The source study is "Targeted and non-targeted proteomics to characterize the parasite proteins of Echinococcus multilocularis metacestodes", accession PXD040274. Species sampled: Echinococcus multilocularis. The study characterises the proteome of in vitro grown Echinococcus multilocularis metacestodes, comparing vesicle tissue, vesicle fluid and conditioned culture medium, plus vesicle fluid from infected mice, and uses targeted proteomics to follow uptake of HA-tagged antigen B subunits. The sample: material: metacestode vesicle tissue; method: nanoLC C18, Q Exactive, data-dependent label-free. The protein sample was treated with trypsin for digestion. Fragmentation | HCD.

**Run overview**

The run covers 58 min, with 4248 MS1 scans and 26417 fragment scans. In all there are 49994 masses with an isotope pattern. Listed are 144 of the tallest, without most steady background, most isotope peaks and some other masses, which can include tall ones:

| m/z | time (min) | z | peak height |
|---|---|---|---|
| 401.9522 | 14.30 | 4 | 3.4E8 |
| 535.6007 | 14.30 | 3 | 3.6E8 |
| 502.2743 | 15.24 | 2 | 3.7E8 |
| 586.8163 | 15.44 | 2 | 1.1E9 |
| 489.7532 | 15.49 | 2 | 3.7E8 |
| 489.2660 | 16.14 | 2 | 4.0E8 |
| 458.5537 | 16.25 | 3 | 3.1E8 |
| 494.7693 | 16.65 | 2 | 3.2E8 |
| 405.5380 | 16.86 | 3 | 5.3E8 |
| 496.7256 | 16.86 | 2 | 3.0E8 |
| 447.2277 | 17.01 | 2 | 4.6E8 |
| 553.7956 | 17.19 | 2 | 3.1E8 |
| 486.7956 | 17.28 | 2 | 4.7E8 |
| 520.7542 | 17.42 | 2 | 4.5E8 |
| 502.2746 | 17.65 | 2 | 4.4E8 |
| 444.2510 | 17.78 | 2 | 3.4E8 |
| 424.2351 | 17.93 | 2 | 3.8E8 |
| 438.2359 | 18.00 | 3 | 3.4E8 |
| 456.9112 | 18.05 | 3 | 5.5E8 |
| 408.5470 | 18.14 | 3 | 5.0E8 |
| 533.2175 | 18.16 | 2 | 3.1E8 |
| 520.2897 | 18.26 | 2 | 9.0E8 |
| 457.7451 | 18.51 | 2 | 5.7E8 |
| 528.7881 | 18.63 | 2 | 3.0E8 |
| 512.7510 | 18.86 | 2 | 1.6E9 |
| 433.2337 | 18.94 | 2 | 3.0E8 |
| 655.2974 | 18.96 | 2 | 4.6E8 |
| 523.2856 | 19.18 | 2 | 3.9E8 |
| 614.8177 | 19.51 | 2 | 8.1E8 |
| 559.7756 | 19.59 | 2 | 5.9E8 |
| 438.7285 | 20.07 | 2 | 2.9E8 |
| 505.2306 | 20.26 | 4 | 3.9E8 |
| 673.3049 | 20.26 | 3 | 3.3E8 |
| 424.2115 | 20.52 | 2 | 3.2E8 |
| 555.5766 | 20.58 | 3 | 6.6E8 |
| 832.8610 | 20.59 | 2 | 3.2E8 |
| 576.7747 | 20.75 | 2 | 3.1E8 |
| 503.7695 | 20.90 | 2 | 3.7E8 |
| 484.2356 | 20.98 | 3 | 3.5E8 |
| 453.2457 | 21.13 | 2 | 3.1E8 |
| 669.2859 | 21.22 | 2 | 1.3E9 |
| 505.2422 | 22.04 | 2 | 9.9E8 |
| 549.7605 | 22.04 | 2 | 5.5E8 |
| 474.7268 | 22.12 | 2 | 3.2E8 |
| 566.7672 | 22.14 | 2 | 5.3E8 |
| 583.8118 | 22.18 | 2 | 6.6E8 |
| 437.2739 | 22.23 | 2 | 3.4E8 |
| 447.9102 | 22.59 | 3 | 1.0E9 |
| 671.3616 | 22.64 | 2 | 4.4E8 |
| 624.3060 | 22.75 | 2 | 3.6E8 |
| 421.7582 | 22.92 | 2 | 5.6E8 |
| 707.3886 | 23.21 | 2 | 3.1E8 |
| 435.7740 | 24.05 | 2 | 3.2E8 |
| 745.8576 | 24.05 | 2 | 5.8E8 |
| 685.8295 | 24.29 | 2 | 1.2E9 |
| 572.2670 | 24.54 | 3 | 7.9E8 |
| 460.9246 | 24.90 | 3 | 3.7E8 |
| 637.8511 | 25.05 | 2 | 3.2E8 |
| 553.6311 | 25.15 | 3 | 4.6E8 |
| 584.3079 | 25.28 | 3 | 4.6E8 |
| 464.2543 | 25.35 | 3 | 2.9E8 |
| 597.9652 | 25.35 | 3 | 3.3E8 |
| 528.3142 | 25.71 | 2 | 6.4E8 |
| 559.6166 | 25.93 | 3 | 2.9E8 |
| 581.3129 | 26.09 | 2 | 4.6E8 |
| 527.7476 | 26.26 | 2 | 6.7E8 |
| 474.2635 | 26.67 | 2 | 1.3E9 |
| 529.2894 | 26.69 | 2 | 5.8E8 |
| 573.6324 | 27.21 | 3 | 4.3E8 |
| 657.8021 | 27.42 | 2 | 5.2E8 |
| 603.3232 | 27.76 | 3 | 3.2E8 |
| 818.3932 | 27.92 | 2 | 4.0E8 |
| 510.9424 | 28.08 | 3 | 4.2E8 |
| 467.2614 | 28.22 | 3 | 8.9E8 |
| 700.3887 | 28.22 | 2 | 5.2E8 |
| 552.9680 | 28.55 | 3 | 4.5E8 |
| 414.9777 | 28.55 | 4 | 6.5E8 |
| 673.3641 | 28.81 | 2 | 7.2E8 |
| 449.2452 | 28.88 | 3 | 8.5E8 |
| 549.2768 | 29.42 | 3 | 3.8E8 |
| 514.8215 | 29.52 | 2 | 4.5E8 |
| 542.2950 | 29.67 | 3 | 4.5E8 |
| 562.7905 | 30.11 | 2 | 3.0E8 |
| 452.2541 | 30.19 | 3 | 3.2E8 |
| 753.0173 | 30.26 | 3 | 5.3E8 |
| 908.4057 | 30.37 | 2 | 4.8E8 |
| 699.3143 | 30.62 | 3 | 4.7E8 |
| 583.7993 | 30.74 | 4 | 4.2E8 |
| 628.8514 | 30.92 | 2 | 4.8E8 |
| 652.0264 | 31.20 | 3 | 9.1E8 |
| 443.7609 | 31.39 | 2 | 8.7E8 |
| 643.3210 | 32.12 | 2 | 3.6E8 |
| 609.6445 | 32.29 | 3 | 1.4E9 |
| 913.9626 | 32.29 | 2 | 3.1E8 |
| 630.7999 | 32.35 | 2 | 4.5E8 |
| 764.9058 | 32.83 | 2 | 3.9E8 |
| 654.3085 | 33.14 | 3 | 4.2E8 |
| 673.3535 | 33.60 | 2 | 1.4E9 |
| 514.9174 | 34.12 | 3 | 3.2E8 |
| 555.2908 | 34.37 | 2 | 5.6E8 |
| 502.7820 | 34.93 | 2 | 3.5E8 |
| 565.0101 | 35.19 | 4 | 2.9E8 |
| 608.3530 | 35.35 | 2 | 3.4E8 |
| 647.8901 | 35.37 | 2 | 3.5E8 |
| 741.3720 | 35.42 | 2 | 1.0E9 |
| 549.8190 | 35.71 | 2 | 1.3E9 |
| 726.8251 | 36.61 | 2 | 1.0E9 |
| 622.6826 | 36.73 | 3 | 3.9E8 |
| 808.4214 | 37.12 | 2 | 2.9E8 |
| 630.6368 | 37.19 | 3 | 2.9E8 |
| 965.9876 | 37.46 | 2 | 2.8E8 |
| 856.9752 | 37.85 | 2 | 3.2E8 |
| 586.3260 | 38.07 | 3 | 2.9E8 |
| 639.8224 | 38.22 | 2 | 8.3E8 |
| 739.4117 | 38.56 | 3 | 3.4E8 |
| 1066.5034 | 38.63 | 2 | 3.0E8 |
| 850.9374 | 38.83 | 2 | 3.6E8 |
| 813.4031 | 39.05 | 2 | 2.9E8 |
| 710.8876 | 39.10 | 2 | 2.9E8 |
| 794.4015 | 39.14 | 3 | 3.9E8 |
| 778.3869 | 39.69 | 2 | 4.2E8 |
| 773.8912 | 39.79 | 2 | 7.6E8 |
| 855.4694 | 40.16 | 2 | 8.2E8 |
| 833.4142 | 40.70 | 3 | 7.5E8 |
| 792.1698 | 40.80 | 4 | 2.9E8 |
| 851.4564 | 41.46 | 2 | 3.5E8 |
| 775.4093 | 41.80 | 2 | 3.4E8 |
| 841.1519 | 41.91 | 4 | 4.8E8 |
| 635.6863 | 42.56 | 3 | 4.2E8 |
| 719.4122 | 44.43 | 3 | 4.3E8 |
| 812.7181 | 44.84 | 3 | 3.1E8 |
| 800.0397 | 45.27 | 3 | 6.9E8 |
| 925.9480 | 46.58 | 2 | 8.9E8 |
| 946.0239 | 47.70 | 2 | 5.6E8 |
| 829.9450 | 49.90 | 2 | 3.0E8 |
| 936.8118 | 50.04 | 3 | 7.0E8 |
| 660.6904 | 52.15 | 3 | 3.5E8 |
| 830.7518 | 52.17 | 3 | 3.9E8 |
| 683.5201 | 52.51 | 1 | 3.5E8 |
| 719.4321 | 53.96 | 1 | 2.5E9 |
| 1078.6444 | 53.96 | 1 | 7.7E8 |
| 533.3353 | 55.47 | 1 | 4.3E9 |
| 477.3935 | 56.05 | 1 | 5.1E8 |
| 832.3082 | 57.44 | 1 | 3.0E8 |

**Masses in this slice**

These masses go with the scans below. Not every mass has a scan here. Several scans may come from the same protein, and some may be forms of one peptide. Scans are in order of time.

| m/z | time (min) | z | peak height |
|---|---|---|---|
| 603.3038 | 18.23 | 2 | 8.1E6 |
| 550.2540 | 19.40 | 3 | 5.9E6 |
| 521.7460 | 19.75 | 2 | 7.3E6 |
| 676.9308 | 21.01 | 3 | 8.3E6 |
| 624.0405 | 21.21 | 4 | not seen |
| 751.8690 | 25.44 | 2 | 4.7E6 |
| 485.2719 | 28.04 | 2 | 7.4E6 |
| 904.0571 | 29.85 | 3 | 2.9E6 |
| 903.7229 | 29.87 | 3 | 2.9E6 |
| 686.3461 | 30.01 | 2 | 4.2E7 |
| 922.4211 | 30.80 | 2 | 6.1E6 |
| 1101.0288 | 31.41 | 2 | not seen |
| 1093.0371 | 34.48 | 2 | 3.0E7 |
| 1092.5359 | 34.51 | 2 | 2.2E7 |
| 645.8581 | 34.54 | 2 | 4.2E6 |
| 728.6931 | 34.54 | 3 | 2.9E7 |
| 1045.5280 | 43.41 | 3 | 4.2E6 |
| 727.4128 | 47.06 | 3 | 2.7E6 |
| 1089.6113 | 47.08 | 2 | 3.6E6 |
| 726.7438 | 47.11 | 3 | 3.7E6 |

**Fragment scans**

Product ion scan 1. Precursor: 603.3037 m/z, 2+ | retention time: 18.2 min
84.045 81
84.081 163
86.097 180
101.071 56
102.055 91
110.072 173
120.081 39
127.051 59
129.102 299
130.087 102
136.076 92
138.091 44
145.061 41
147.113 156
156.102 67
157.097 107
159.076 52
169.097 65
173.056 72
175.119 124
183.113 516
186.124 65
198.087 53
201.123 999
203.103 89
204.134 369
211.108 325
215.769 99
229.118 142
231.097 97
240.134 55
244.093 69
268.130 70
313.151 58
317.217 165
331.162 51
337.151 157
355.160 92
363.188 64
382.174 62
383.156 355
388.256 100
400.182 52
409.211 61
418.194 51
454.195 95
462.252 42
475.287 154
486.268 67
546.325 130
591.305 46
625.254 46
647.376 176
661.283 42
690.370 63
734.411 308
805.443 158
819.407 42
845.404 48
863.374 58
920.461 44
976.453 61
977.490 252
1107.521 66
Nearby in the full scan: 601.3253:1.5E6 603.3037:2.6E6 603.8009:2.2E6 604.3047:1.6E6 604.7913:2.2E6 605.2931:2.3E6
Matched peaks:
a(2): 201.123
y(2): 204.134
b(4)-H2O: 383.156
b(2)-H2O: 211.108
y(8): 734.411
y(1)-H2O: 129.102
y(11): 977.490
immonium L/I: 86.097
y(7): 647.376
y(3): 317.217
immonium K-NH3: 84.081
y(9): 805.443
y(1): 147.113
y(5): 475.287
b(2): 229.118
y(6): 546.325
y(1)-NH3: 130.087
y(4): 388.256
b(5)-H2O: 454.195
a(1): 102.055
immonium E-H2O: 84.045
GD internal: 173.056
b(3)-H2O: 268.130
GDA internal: 244.093
y(2)-H2O: 186.124
AS internal: 159.076
ASTA internal: 331.162
y(10): 920.461
GD-CO internal: 145.061
Rank 1: EVGDASTASAIGK
Probability: 0.99
From: Dynactin subunit 4 (EmuJ_000176000, A0A087VZS5)
Probably mixed in: VGGSSEVEVSEK [z=2] - b(2) 157.097, y(3) 363.188, y(6) 690.370, y(7) 819.407, y(11) 1107.521

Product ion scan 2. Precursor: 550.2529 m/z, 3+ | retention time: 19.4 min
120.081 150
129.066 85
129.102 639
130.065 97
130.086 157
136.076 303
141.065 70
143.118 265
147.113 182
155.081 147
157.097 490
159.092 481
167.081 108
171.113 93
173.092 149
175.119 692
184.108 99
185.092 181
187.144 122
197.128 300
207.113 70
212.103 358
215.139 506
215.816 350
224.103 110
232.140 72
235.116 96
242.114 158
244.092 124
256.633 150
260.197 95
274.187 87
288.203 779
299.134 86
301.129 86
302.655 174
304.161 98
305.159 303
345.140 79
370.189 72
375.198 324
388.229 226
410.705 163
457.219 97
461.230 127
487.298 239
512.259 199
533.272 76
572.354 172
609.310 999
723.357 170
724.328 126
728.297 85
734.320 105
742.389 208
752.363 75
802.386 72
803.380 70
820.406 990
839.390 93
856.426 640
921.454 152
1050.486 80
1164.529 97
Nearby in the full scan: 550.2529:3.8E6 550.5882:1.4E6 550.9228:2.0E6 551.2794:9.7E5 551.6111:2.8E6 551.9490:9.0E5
Matched peaks:
y(5): 609.310
y(7): 820.406
y(1): 175.119
a(2): 157.097
immonium W: 159.092
PN internal: 212.103
y(3): 375.198
y(5)++: 305.159
y(4): 512.259
b(2): 185.092
y(6): 723.357
y(7)++: 410.705
b(3): 242.114
y(8): 921.454
y(4)++: 256.633
PG internal: 155.081
y(8)++: 461.230
y(13)-NH3++: 724.328
NE internal: 244.092
b(3)-H2O: 224.103
b(2)-H2O: 167.081
PN-CO internal: 184.108
y(2): 304.161
y(10): 1164.529
WN internal: 301.129
b(4): 299.134
b(7): 728.297
y(9): 1050.486
NET internal: 345.140
y(7)-H2O: 802.386
y(7)-NH3: 803.380
Rank 1: SPGGWNETPNPHAER
Probability: 0.99
From: Dynactin subunit 4 (EmuJ_000176000, A0A087VZS5)

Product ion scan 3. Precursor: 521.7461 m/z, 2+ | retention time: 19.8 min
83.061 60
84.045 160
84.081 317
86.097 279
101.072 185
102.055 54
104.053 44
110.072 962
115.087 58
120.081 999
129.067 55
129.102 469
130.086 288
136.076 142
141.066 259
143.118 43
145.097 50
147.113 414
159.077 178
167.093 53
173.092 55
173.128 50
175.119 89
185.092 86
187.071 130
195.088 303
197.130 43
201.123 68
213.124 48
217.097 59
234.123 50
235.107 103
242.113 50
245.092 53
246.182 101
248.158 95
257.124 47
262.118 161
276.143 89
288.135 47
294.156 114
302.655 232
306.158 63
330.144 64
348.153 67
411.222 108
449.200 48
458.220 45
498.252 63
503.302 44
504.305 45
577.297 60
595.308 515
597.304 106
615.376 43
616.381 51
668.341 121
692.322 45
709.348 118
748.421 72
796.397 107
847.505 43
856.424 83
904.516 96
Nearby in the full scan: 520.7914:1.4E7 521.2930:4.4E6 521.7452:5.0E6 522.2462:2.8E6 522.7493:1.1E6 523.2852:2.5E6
Matched peaks:
immonium F: 120.081
y(5): 595.308
y(1)-H2O: 129.102
y(1): 147.113
immonium K-NH3: 84.081
y(1)-NH3: 130.086
a(2): 159.077
immonium Y: 136.076
b(2): 187.071
y(6): 709.348
y(3): 411.222
y(2): 248.158
y(7): 856.424
PSY internal: 348.153
PSY-H2O internal: 330.144
y(4): 498.252
y(5)-H2O: 577.297
PSYT internal: 449.200
y(6)-NH3: 692.322
Rank 1: ADFNPSYTK
Probability: 0.99
From: Dynactin subunit 4 (EmuJ_000176000, A0A087VZS5)

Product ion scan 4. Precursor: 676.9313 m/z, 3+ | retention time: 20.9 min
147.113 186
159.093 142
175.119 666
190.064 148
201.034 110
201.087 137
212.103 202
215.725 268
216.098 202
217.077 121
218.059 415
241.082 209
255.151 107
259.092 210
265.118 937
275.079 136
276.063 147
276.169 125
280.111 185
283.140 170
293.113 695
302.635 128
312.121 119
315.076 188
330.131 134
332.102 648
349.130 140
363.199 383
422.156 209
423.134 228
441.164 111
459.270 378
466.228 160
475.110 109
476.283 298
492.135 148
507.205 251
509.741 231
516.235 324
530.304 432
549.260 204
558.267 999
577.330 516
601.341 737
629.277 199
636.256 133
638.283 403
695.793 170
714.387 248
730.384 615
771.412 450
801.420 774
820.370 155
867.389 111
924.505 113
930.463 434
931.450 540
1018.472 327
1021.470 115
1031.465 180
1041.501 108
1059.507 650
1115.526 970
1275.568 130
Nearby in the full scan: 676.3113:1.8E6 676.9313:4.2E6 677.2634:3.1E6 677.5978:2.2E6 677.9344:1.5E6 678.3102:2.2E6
Matched peaks:
y(10)++: 558.267
y(10): 1115.526
y(1): 175.119
b(3): 332.102
y(8): 931.450
y(5): 577.330
y(7): 771.412
b(2): 218.059
y(11)++: 638.283
y(3): 363.199
y(9): 1018.472
y(4): 476.283
y(6): 714.387
y(9)++: 509.741
C(cam)FD internal: 423.134
y(10)-H2O++: 549.260
y(11)-H2O++: 629.277
b(3)-NH3: 315.076
y(12)++: 695.793
y(8)++: 466.228
b(4): 492.135
a(2): 190.064
DC(cam) internal: 276.063
NC(cam) internal: 275.079
y(11): 1275.568
y(2): 276.169
b(4)-NH3: 475.110
Rank 1: C(cam)GNC(cam)FDC(cam)PSC(cam)GHTLSTR
Probability: 0.99
From: Dynactin subunit 4 (EmuJ_000176000, A0A087VZS5)
Probably mixed in: YEEEAEAAGNLR [z=2] - b(2) 293.113, b(3) 422.156, y(4) 459.270, y(5) 530.304, y(6) 601.341, y(7) 730.384, y(8) 801.420, y(9) 930.463, y(10) 1059.507

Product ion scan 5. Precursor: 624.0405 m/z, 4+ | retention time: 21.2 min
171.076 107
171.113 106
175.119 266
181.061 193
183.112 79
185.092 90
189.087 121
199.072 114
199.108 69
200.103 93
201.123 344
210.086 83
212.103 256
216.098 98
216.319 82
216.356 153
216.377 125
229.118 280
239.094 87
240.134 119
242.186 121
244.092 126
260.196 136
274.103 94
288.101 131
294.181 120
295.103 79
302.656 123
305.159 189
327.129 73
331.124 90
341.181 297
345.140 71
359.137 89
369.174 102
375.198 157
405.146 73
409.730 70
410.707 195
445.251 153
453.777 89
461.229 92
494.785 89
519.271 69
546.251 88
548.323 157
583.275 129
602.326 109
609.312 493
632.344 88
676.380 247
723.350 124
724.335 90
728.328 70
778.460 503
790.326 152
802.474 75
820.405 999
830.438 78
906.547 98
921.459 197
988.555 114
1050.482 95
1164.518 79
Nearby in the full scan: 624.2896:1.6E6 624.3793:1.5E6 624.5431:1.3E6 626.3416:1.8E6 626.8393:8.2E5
Against scan 2, this peptide measures about 844.40 Da heavier. Shared peaks include scan 2's y(5), y(5)++, y(6), y(7), y(7)++, y(8), y(8)++ and y(9).
Matched peaks:
y(7): 820.405
y(5): 609.312
y(1): 175.119
PGG internal: 212.103
y(8): 921.459
y(7)++: 410.707
y(5)++: 305.159
y(3): 375.198
y(6): 723.350
a(2): 189.087
b(2)-H2O: 199.072
b(4)-H2O: 369.174
y(9): 1050.482
b(3): 274.103
y(8)++: 461.229
SDQ internal: 331.124
NET-H2O internal: 327.129
NET internal: 345.140
Rank 1: ESGISDQKSPGGWNETPNPHAER
Probability: 0.90
From: Dynactin subunit 4 (EmuJ_000176000, A0A087VZS5)

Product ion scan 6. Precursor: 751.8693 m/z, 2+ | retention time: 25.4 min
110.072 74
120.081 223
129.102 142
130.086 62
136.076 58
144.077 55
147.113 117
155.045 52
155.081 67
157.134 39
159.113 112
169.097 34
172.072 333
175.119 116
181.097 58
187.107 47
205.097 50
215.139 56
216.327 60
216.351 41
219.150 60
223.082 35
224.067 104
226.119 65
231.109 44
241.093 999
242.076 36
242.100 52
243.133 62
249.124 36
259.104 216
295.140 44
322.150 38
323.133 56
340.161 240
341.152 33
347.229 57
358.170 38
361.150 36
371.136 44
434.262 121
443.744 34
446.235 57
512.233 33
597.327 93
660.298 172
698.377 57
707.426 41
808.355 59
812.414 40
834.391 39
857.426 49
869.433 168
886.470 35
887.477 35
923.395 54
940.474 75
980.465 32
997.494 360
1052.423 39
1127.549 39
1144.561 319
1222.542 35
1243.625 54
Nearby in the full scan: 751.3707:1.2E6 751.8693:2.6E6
Matched peaks:
b(3)-H2O: 241.093
y(10): 997.494
b(2): 172.072
y(11): 1144.561
b(4)-H2O: 340.161
immonium F: 120.081
b(3): 259.104
y(8): 869.433
y(1)-H2O: 129.102
y(4): 434.262
y(1): 147.113
SV-CO internal: 159.113
y(5): 597.327
y(9): 940.474
y(1)-NH3: 130.086
immonium Y: 136.076
y(6): 698.377
y(3): 347.229
a(2): 144.077
y(12): 1243.625
b(2)-NH3: 155.045
FG internal: 205.097
SV internal: 187.107
a(3): 231.109
y(7): 812.414
b(4): 358.170
b(3)-NH3: 242.076
SV-H2O internal: 169.097
y(10)-NH3: 980.465
Rank 1: NGSVFGAGNTYSTVK isolated at M+1
Probability: 0.99
From: Dynactin subunit 4 (EmuJ_000176000, A0A087VZS5)

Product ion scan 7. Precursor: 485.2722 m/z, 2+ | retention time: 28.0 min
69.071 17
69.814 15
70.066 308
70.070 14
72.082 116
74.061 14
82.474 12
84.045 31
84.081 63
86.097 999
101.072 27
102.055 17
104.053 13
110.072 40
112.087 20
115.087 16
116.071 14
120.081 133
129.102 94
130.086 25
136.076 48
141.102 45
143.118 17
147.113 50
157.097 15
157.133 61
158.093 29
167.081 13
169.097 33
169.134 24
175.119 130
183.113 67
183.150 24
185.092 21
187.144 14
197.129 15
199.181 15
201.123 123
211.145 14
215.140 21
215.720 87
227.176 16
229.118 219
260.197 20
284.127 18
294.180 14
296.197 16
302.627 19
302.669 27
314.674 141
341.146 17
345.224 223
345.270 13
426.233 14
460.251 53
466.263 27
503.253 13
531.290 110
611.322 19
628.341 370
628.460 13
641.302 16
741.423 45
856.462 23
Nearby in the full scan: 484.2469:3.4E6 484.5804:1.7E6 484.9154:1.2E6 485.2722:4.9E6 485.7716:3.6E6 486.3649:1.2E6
Matched peaks:
immonium L/I: 86.097
y(6): 628.341
immonium P: 70.066
y(3): 345.224
b(2): 229.118
y(6)++: 314.674
y(1): 175.119
a(2): 201.123
y(5): 531.290
y(4): 460.251
PA-CO internal: 141.102
y(7): 741.423
PA internal: 169.097
y(1)-NH3: 158.093
LP-CO internal: 183.150
immonium R-NH3: 112.087
PADG internal: 341.146
LP internal: 211.145
Rank 1: LDLPADGIR
Probability: 0.99
From: Dynactin subunit 4 (EmuJ_000176000, A0A087VZS5)

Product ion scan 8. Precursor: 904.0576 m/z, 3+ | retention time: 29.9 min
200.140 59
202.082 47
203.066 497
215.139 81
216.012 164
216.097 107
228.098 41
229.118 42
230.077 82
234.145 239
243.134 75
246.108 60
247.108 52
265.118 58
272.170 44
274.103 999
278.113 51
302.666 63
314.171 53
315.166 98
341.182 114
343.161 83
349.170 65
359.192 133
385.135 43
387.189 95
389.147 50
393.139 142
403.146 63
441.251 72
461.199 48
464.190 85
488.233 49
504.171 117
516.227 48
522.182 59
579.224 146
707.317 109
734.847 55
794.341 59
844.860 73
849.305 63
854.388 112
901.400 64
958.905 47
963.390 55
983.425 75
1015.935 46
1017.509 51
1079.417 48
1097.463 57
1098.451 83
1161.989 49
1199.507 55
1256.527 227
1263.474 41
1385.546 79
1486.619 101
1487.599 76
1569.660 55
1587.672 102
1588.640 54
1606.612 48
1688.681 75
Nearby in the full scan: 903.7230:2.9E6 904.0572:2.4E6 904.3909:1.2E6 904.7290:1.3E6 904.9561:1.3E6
Matched peaks:
b(3): 274.103
b(2): 203.066
y(2): 234.145
y(11): 1256.527
y(5): 579.224
YND internal: 393.139
a(4): 359.192
y(7): 854.388
y(6): 707.317
y(14): 1587.672
y(13): 1486.619
b(4): 387.189
y(4): 464.190
y(9): 1098.451
NDL internal: 343.161
ND internal: 230.077
LT internal: 215.139
y(12): 1385.546
y(8): 983.425
IE internal: 243.134
y(15)++: 844.860
y(3): 349.170
y(16)++: 901.400
EGTD internal: 403.146
a(3): 246.108
EYND internal: 522.182
y(14)++: 794.341
y(19)++: 1097.463
y(14)-H2O: 1569.660
y(10): 1199.507
AIE internal: 314.171
YN internal: 278.113
a(5): 488.233
y(20)++: 1161.989
b(5): 516.227
ND-CO internal: 202.082
y(17)++: 958.905
y(18)++: 1015.935
DL internal: 229.118
Rank 1: SDAIEYNDLTTTEGTDEFKDDDSK isolated at M+1
Probability: 0.99
From: Dynactin subunit 4 (EmuJ_000176000, A0A087VZS5)

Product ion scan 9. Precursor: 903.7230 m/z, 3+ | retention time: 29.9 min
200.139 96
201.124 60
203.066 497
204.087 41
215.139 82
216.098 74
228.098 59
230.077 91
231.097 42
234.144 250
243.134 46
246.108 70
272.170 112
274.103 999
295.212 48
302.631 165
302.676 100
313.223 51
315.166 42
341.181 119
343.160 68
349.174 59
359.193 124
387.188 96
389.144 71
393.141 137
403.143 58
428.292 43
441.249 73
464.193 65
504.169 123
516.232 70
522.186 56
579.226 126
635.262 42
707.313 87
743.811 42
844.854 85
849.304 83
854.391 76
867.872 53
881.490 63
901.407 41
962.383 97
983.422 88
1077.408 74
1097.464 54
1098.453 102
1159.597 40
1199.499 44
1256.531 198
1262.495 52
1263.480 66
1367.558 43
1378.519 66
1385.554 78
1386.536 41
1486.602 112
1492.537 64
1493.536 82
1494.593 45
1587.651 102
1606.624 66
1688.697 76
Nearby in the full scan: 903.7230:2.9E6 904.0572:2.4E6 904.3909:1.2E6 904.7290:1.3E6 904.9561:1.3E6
Matched peaks:
b(3): 274.103
b(2): 203.066
y(2): 234.144
y(11): 1256.531
YND internal: 393.141
y(5): 579.226
a(4): 359.193
y(13): 1486.602
y(9): 1098.453
y(14): 1587.651
b(4): 387.188
ND internal: 230.077
y(8): 983.422
y(6): 707.313
y(15)++: 844.854
LT internal: 215.139
y(12): 1385.554
y(15): 1688.697
y(7): 854.391
b(5): 516.232
a(3): 246.108
NDL internal: 343.160
y(4): 464.193
y(3): 349.174
EGTD internal: 403.143
y(19)++: 1097.464
IE internal: 243.134
y(10): 1199.499
y(12)-H2O: 1367.558
y(13)++: 743.811
TE internal: 231.097
y(16)++: 901.407
Rank 1: SDAIEYNDLTTTEGTDEFKDDDSK
Probability: 0.99
From: Dynactin subunit 4 (EmuJ_000176000, A0A087VZS5)

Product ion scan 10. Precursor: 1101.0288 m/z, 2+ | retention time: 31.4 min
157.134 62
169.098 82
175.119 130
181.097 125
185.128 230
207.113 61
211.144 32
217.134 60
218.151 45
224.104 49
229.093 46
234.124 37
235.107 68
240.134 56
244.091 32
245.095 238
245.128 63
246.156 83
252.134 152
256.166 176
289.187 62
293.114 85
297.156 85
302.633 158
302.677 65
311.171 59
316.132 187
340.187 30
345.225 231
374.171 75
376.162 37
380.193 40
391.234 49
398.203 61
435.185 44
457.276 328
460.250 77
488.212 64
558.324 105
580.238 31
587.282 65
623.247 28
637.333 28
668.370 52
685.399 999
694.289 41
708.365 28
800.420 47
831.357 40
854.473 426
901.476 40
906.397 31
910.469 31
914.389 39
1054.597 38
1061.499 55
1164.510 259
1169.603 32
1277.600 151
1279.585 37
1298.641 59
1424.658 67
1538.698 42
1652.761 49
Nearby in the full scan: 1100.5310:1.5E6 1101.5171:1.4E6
Matched peaks:
y(9): 854.473
y(5): 457.276
b(2): 245.095
b(3): 316.132
b(3)-CH4SO: 252.134
b(2)-CH4SO: 181.097
y(6): 558.324
PAQ internal: 297.156
PFE internal: 374.171
y(3): 289.187
PAQT internal: 398.203
PAAA internal: 311.171
PAA internal: 240.134
y(7)-H2O: 668.370
y(2): 218.151
y(11): 1054.597
Rank 1: M(ox)PAPFEN(deam)VEDTVPAQTPAAAK
Probability: 0.45
Not ruled out: M(ox)PAPFENVEDTVPAQTPAAAK isolated at M+1 0.40
From: Alpha-1,4 glucan phosphorylase (EmuJ_000501600, A0A068Y3L6)

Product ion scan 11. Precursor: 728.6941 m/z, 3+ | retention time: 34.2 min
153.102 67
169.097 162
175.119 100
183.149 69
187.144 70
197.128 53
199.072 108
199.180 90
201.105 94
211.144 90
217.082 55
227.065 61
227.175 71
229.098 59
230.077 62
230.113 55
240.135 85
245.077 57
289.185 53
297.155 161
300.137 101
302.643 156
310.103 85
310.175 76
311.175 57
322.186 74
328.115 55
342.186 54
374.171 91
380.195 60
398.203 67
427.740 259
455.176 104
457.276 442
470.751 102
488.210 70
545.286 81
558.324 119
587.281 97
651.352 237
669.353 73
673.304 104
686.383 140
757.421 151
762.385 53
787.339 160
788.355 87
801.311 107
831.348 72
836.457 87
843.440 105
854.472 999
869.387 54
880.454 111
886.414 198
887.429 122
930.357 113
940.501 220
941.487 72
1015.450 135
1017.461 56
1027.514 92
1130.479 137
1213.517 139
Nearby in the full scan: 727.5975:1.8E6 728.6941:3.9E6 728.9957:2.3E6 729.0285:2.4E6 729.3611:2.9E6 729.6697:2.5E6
Matched peaks:
y(9): 854.472
y(5): 457.276
y(9)++: 427.740
b(8): 886.414
PA internal: 169.097
PAQ internal: 297.155
b(7): 787.339
y(8): 757.421
y(7): 686.383
b(11)-H2O: 1213.517
b(10): 1130.479
b(9): 1015.450
y(6): 558.324
DT-H2O internal: 199.072
b(6): 673.304
b(3): 300.137
PFENV internal: 587.281
a(2): 201.105
PFE internal: 374.171
y(9)-H2O: 836.457
PAA internal: 240.135
y(7)-NH3: 669.353
PFEN internal: 488.210
PAQT internal: 398.203
ED-H2O internal: 227.065
b(2): 229.098
ED internal: 245.077
QT internal: 230.113
DT internal: 217.082
b(8)-NH3: 869.387
VP internal: 197.128
y(3): 289.185
Rank 1: MPAPFENVEDTVPAQTPAAAK
Probability: 0.99
From: Alpha-1,4 glucan phosphorylase (EmuJ_000501600, A0A068Y3L6)
Probably mixed in: FGHNETDEPMFTQPLMYK [z=3] - y(2) 310.175, y(5) 651.352, b(7) 801.311, y(7) 880.454, b(8) 930.357

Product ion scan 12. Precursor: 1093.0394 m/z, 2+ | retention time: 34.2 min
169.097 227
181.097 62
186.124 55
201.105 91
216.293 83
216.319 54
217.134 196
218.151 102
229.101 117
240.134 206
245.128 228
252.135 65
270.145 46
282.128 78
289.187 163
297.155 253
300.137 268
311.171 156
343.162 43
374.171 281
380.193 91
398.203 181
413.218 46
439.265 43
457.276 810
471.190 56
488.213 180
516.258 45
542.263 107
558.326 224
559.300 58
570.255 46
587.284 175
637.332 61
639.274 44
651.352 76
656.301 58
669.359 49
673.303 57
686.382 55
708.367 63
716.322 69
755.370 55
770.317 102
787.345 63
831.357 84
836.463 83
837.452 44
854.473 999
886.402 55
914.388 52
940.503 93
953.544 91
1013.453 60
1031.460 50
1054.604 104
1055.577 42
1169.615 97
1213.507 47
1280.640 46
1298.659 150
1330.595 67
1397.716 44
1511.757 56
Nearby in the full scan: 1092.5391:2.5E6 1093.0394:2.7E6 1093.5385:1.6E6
Matched peaks:
y(9): 854.473
y(5): 457.276
PFE internal: 374.171
b(3): 300.137
PAQ internal: 297.155
PF internal: 245.128
PA internal: 169.097
y(6): 558.326
PAA internal: 240.134
PF-CO internal: 217.134
PAQT internal: 398.203
PFEN internal: 488.213
PFENV internal: 587.284
y(3): 289.187
PAAA internal: 311.171
y(13): 1298.659
b(2): 229.101
PAPFE internal: 542.263
y(2): 218.151
b(7)-NH3: 770.317
y(12): 1169.615
y(10): 953.544
a(2): 201.105
y(9)-H2O: 836.463
b(3)-H2O: 282.128
PFENVE internal: 716.322
b(12): 1330.595
TPA-H2O internal: 252.135
b(7): 787.345
PAPFEN internal: 656.301
b(6): 673.303
y(15): 1511.757
y(7): 686.382
b(8): 886.402
y(7)-NH3: 669.359
b(11)-H2O: 1213.507
TPA internal: 270.145
PAPF internal: 413.218
y(13)-H2O: 1280.640
y(9)-NH3: 837.452
y(14): 1397.716
ENV internal: 343.162
Rank 1: MPAPFENVEDTVPAQTPAAAK isolated at M+1
Probability: 0.99
From: Alpha-1,4 glucan phosphorylase (EmuJ_000501600, A0A068Y3L6)

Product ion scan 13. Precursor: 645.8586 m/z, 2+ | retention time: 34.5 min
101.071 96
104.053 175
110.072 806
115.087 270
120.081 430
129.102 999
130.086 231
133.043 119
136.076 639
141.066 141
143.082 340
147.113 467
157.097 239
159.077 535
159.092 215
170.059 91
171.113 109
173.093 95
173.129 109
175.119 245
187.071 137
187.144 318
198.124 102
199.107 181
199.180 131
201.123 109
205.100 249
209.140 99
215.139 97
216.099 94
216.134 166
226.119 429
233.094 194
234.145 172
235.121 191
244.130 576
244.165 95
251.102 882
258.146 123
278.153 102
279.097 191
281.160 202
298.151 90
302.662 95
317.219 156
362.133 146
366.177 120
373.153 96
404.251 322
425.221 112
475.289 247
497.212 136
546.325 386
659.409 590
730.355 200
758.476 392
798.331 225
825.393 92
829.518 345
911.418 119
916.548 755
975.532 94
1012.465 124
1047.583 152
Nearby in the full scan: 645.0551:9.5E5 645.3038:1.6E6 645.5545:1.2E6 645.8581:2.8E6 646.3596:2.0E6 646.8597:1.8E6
Matched peaks:
y(1)-H2O: 129.102
y(10): 916.548
y(7): 659.409
b(3): 244.130
y(1): 147.113
b(3)-H2O: 226.119
y(8): 758.476
y(6): 546.325
y(9): 829.518
b(2): 143.082
y(4): 404.251
a(2): 115.087
y(5): 475.289
y(1)-NH3: 130.086
immonium M: 104.053
a(3): 216.134
y(3): 317.219
y(11): 1047.583
SAV internal: 258.146
ASG internal: 216.099
Rank 1: AATMSAVLAASGIK
Probability: 0.99
From: Dynactin subunit 4 (EmuJ_000176000, A0A087VZS5)
Probably mixed in: DYTIEEDFMK [z=2] - y(2) 278.153, b(2) 279.097, y(3) 425.221, y(6) 798.331, y(7) 911.418, y(8) 1012.465

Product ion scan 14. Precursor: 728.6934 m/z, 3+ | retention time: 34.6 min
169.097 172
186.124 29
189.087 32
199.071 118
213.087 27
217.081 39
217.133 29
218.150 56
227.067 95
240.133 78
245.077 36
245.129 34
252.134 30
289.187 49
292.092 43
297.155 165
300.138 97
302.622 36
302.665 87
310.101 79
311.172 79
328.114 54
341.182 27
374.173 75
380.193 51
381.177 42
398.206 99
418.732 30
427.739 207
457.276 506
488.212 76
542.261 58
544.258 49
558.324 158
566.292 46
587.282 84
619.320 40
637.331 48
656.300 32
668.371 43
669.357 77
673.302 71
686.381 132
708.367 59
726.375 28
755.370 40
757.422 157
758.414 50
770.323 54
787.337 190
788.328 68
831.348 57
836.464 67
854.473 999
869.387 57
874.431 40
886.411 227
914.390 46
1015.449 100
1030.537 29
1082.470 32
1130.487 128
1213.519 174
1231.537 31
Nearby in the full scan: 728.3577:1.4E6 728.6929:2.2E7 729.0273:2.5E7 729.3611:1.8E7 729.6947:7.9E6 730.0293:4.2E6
The same precursor as scan 11 and at about the same time. Recurring here: scan 11's b(10), y(3), y(5), y(6), y(7), y(8), y(9) and y(9)++.
Matched peaks:
y(9): 854.473
y(5): 457.276
b(8): 886.411
y(9)++: 427.739
b(7): 787.337
b(11)-H2O: 1213.519
PA internal: 169.097
PAQ internal: 297.155
y(6): 558.324
y(8): 757.422
y(7): 686.381
b(10): 1130.487
DT-H2O internal: 199.071
b(9): 1015.449
PAQT internal: 398.206
b(3): 300.138
ED-H2O internal: 227.067
PFENV internal: 587.282
PAAA internal: 311.172
PAA internal: 240.133
y(7)-NH3: 669.357
PFEN internal: 488.212
PFE internal: 374.173
b(6): 673.302
y(9)-H2O: 836.464
PAPFE internal: 542.261
b(8)-NH3: 869.387
y(2): 218.150
b(7)-NH3: 770.323
y(3): 289.187
b(5): 544.258
PAQTPA internal: 566.292
y(7)-H2O: 668.371
DT internal: 217.081
ED internal: 245.077
PF internal: 245.129
PAPFEN internal: 656.300
DT-CO internal: 189.087
b(11): 1231.537
y(9)-H2O++: 418.732
PF-CO internal: 217.133
TPAA internal: 341.182
Rank 1: MPAPFENVEDTVPAQTPAAAK
Probability: 0.99
From: Alpha-1,4 glucan phosphorylase (EmuJ_000501600, A0A068Y3L6)

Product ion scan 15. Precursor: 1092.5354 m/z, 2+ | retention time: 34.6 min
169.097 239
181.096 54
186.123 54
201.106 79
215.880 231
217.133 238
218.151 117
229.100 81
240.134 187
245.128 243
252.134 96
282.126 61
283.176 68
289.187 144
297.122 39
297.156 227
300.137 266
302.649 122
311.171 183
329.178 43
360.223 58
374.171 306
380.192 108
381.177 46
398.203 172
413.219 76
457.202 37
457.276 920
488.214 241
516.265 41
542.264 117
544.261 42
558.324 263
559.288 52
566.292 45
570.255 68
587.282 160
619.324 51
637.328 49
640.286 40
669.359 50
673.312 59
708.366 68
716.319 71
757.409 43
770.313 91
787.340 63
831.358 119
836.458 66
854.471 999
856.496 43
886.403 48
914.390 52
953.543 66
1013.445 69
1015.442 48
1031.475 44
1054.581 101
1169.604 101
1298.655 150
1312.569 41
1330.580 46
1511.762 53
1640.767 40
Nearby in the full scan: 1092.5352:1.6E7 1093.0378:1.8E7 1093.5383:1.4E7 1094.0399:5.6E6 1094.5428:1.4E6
Same neutral mass as scan 14, in a different charge state and at about the same time. Recurring here: scan 14's b(8), b(9), y(2), y(3), y(5), y(6), y(8) and y(9).
Matched peaks:
y(9): 854.471
y(5): 457.276
PFE internal: 374.171
b(3): 300.137
y(6): 558.324
PF internal: 245.128
PFEN internal: 488.214
PA internal: 169.097
PF-CO internal: 217.133
PAQ internal: 297.156
PAA internal: 240.134
PAAA internal: 311.171
PAQT internal: 398.203
PFENV internal: 587.282
y(13): 1298.655
y(3): 289.187
y(2): 218.151
y(11): 1054.581
y(12): 1169.604
b(7)-NH3: 770.313
b(2): 229.100
a(2): 201.106
PAPF internal: 413.219
PFENVE internal: 716.319
y(10): 953.543
y(9)-H2O: 836.458
b(7): 787.340
b(3)-H2O: 282.126
b(6): 673.312
y(4): 360.223
y(15): 1511.762
y(7)-NH3: 669.359
b(8): 886.403
b(9): 1015.442
b(12): 1330.580
PAQTPA internal: 566.292
y(8): 757.409
b(5): 544.261
a(5): 516.265
b(12)-H2O: 1312.569
Rank 1: MPAPFENVEDTVPAQTPAAAK
Probability: 0.99
From: Alpha-1,4 glucan phosphorylase (EmuJ_000501600, A0A068Y3L6)

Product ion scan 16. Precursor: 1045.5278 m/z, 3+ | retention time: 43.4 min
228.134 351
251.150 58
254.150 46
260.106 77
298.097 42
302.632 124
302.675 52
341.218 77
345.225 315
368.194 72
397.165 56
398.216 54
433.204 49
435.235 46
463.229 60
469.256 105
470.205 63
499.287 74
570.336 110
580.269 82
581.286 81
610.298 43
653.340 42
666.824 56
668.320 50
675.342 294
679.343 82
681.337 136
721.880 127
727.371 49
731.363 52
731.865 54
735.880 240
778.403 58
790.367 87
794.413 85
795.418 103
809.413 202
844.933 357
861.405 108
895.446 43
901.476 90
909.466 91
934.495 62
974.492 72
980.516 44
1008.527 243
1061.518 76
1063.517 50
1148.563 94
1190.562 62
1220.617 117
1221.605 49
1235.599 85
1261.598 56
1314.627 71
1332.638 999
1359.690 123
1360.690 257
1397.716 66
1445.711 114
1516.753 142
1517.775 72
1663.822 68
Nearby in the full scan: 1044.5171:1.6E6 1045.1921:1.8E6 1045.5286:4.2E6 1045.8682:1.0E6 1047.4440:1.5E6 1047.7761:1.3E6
Matched peaks:
y(14): 1332.638
b(15)++: 844.933
b(2): 228.134
y(3): 345.225
y(7): 675.342
b(9): 1008.527
b(13)++: 735.880
b(14)++: 809.413
y(16): 1516.753
PDLHFA internal: 681.337
b(11): 1220.617
y(15): 1445.711
y(9): 861.405
LHFA internal: 469.256
y(12): 1148.563
b(8): 909.466
b(16)++: 901.476
y(8): 790.367
y(13): 1235.599
b(3): 341.218
y(11): 1061.518
b(5): 499.287
y(10): 974.492
y(14)-H2O: 1314.627
y(17): 1663.822
PDLH internal: 463.229
LH internal: 251.150
y(24)++: 1261.598
y(14)++: 666.824
C(cam)HV internal: 397.165
LHF internal: 398.216
y(21)++: 1063.517
b(23)-NH3++: 1221.605
b(13)-NH3++: 727.371
PDLHF internal: 610.298
C(cam)H internal: 298.097
Rank 1: INLSAIC(cam)HVPDLHFALPSSSLADSAGDIGR isolated at M+1
Probability: 0.99
From: Dynactin subunit 4 (EmuJ_000176000, A0A087VZS5)

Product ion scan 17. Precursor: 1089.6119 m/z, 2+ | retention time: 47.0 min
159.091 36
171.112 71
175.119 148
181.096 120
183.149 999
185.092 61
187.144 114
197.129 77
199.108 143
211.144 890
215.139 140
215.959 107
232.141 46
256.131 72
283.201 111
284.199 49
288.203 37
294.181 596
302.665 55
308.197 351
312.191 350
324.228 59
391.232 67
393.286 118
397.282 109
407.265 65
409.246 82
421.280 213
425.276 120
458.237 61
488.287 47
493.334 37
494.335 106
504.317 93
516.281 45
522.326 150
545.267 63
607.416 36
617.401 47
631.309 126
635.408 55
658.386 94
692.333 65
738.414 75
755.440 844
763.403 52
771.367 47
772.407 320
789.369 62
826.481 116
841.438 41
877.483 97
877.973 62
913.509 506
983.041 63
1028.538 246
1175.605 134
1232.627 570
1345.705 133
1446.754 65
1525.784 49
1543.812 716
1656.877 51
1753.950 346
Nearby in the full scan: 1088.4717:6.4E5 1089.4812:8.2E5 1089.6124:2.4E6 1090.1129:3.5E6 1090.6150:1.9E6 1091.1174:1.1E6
Matched peaks:
PL-CO internal: 183.149
PL internal: 211.144
y(7): 755.440
y(15): 1543.812
b(3)-H2O: 294.181
y(12): 1232.627
y(9): 913.509
PLP internal: 308.197
b(3): 312.191
y(17): 1753.950
y(15)++: 772.407
y(10): 1028.538
PLPL internal: 421.280
b(5): 522.326
y(1): 175.119
TP internal: 199.108
b(2): 215.139
y(11): 1175.605
y(13): 1345.705
PTLGFD internal: 631.309
TP-H2O internal: 181.096
b(4): 425.276
y(8): 826.481
a(2): 187.144
a(4): 397.282
a(5): 494.335
y(17)++: 877.483
y(6): 658.386
b(5)-H2O: 504.317
TPLP internal: 409.246
b(2)-H2O: 197.129
y(7)-NH3: 738.414
SAP internal: 256.131
LG internal: 171.112
b(4)-H2O: 407.265
y(14): 1446.754
PS internal: 185.092
LPL internal: 324.228
b(6): 635.408
y(15)-H2O++: 763.403
y(16): 1656.877
y(15)-H2O: 1525.784
a(3): 284.199
b(6)-H2O: 617.401
PTLGF internal: 516.281
y(2): 288.203
a(6): 607.416
Rank 1: ITPLPLPTLGFDSAPPSSVLR
Probability: 0.99
From: Dynactin subunit 4 (EmuJ_000176000, A0A087VZS5)

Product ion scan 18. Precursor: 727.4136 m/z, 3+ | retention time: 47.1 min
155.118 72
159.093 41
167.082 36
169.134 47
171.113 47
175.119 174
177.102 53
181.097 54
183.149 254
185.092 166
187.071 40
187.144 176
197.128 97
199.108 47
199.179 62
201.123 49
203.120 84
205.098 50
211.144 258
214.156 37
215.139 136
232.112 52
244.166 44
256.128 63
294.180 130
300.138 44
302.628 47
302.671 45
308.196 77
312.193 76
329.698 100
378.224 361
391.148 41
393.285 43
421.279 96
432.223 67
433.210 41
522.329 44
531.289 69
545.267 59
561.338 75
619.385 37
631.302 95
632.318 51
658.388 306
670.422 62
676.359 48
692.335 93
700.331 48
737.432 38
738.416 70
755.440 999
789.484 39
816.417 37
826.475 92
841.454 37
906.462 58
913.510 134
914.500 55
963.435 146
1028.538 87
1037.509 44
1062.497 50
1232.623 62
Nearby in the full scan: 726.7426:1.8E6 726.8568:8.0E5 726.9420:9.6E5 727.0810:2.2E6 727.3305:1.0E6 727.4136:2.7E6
Matched peaks:
y(7): 755.440
y(7)++: 378.224
y(6): 658.388
PL internal: 211.144
PL-CO internal: 183.149
a(2): 187.144
y(1): 175.119
PS internal: 185.092
b(2): 215.139
y(9): 913.510
b(3)-H2O: 294.180
y(6)++: 329.698
b(2)-H2O: 197.128
PLPL internal: 421.279
y(8): 826.475
y(10): 1028.538
PLP internal: 308.196
b(3): 312.193
y(5): 561.338
y(7)-NH3: 738.416
SAP internal: 256.128
y(12): 1232.623
TP-H2O internal: 181.097
GF-CO internal: 177.102
GF internal: 205.098
LG internal: 171.113
TP internal: 199.108
b(5): 522.329
LGFD internal: 433.210
y(7)-H2O: 737.432
PLPLPT internal: 619.385
PS-H2O internal: 167.082
Rank 1: ITPLPLPTLGFDSAPPSSVLR isolated at M+2
Probability: 0.99
From: Dynactin subunit 4 (EmuJ_000176000, A0A087VZS5)

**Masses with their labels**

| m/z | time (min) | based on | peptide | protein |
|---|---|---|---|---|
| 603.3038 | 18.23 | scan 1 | EVGDASTASAIGK | Dynactin subunit 4 (A0A087VZS5) |
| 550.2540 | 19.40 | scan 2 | SPGGWNETPNPHAER | Dynactin subunit 4 (A0A087VZS5) |
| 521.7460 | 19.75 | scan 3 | ADFNPSYTK | Dynactin subunit 4 (A0A087VZS5) |
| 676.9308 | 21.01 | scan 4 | C(cam)GNC(cam)FDC(cam)PSC(cam)GHTLSTR | Dynactin subunit 4 (A0A087VZS5) |
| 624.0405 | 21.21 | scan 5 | ESGISDQKSPGGWNETPNPHAER | Dynactin subunit 4 (A0A087VZS5) |
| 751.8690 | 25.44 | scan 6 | NGSVFGAGNTYSTVK isolated at M+1 | Dynactin subunit 4 (A0A087VZS5) |
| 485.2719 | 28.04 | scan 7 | LDLPADGIR | Dynactin subunit 4 (A0A087VZS5) |
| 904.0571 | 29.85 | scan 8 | SDAIEYNDLTTTEGTDEFKDDDSK isolated at M+1 | Dynactin subunit 4 (A0A087VZS5) |
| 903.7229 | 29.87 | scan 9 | SDAIEYNDLTTTEGTDEFKDDDSK | Dynactin subunit 4 (A0A087VZS5) |
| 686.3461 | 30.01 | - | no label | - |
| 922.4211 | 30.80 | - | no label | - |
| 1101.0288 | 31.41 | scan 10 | M(ox)PAPFEN(deam)VEDTVPAQTPAAAK (uncertain) | Alpha-1,4 glucan phosphorylase (A0A068Y3L6) |
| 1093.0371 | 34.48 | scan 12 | MPAPFENVEDTVPAQTPAAAK isolated at M+1 | Alpha-1,4 glucan phosphorylase (A0A068Y3L6) |
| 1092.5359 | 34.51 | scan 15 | MPAPFENVEDTVPAQTPAAAK | Alpha-1,4 glucan phosphorylase (A0A068Y3L6) |
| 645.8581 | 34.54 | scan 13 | AATMSAVLAASGIK | Dynactin subunit 4 (A0A087VZS5) |
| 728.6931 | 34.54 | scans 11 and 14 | MPAPFENVEDTVPAQTPAAAK | Alpha-1,4 glucan phosphorylase (A0A068Y3L6) |
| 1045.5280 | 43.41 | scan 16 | INLSAIC(cam)HVPDLHFALPSSSLADSAGDIGR isolated at M+1 | Dynactin subunit 4 (A0A087VZS5) |
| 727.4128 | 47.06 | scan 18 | ITPLPLPTLGFDSAPPSSVLR isolated at M+2 | Dynactin subunit 4 (A0A087VZS5) |
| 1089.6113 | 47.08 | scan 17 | ITPLPLPTLGFDSAPPSSVLR | Dynactin subunit 4 (A0A087VZS5) |
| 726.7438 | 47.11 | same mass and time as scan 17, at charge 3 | ITPLPLPTLGFDSAPPSSVLR | Dynactin subunit 4 (A0A087VZS5) |

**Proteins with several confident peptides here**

- Scans 1, 2, 3, 4, 5, 6, 7, 8, 9, 13, 16, 17 and 18: 11 peptides of Dynactin subunit 4 (EmuJ_000176000, A0A087VZS5). These scans cover residues 6-22, 64-86, 227-235, 238-267, 270-290, 337-360, 365-388 and 441-467 of its 489 residues.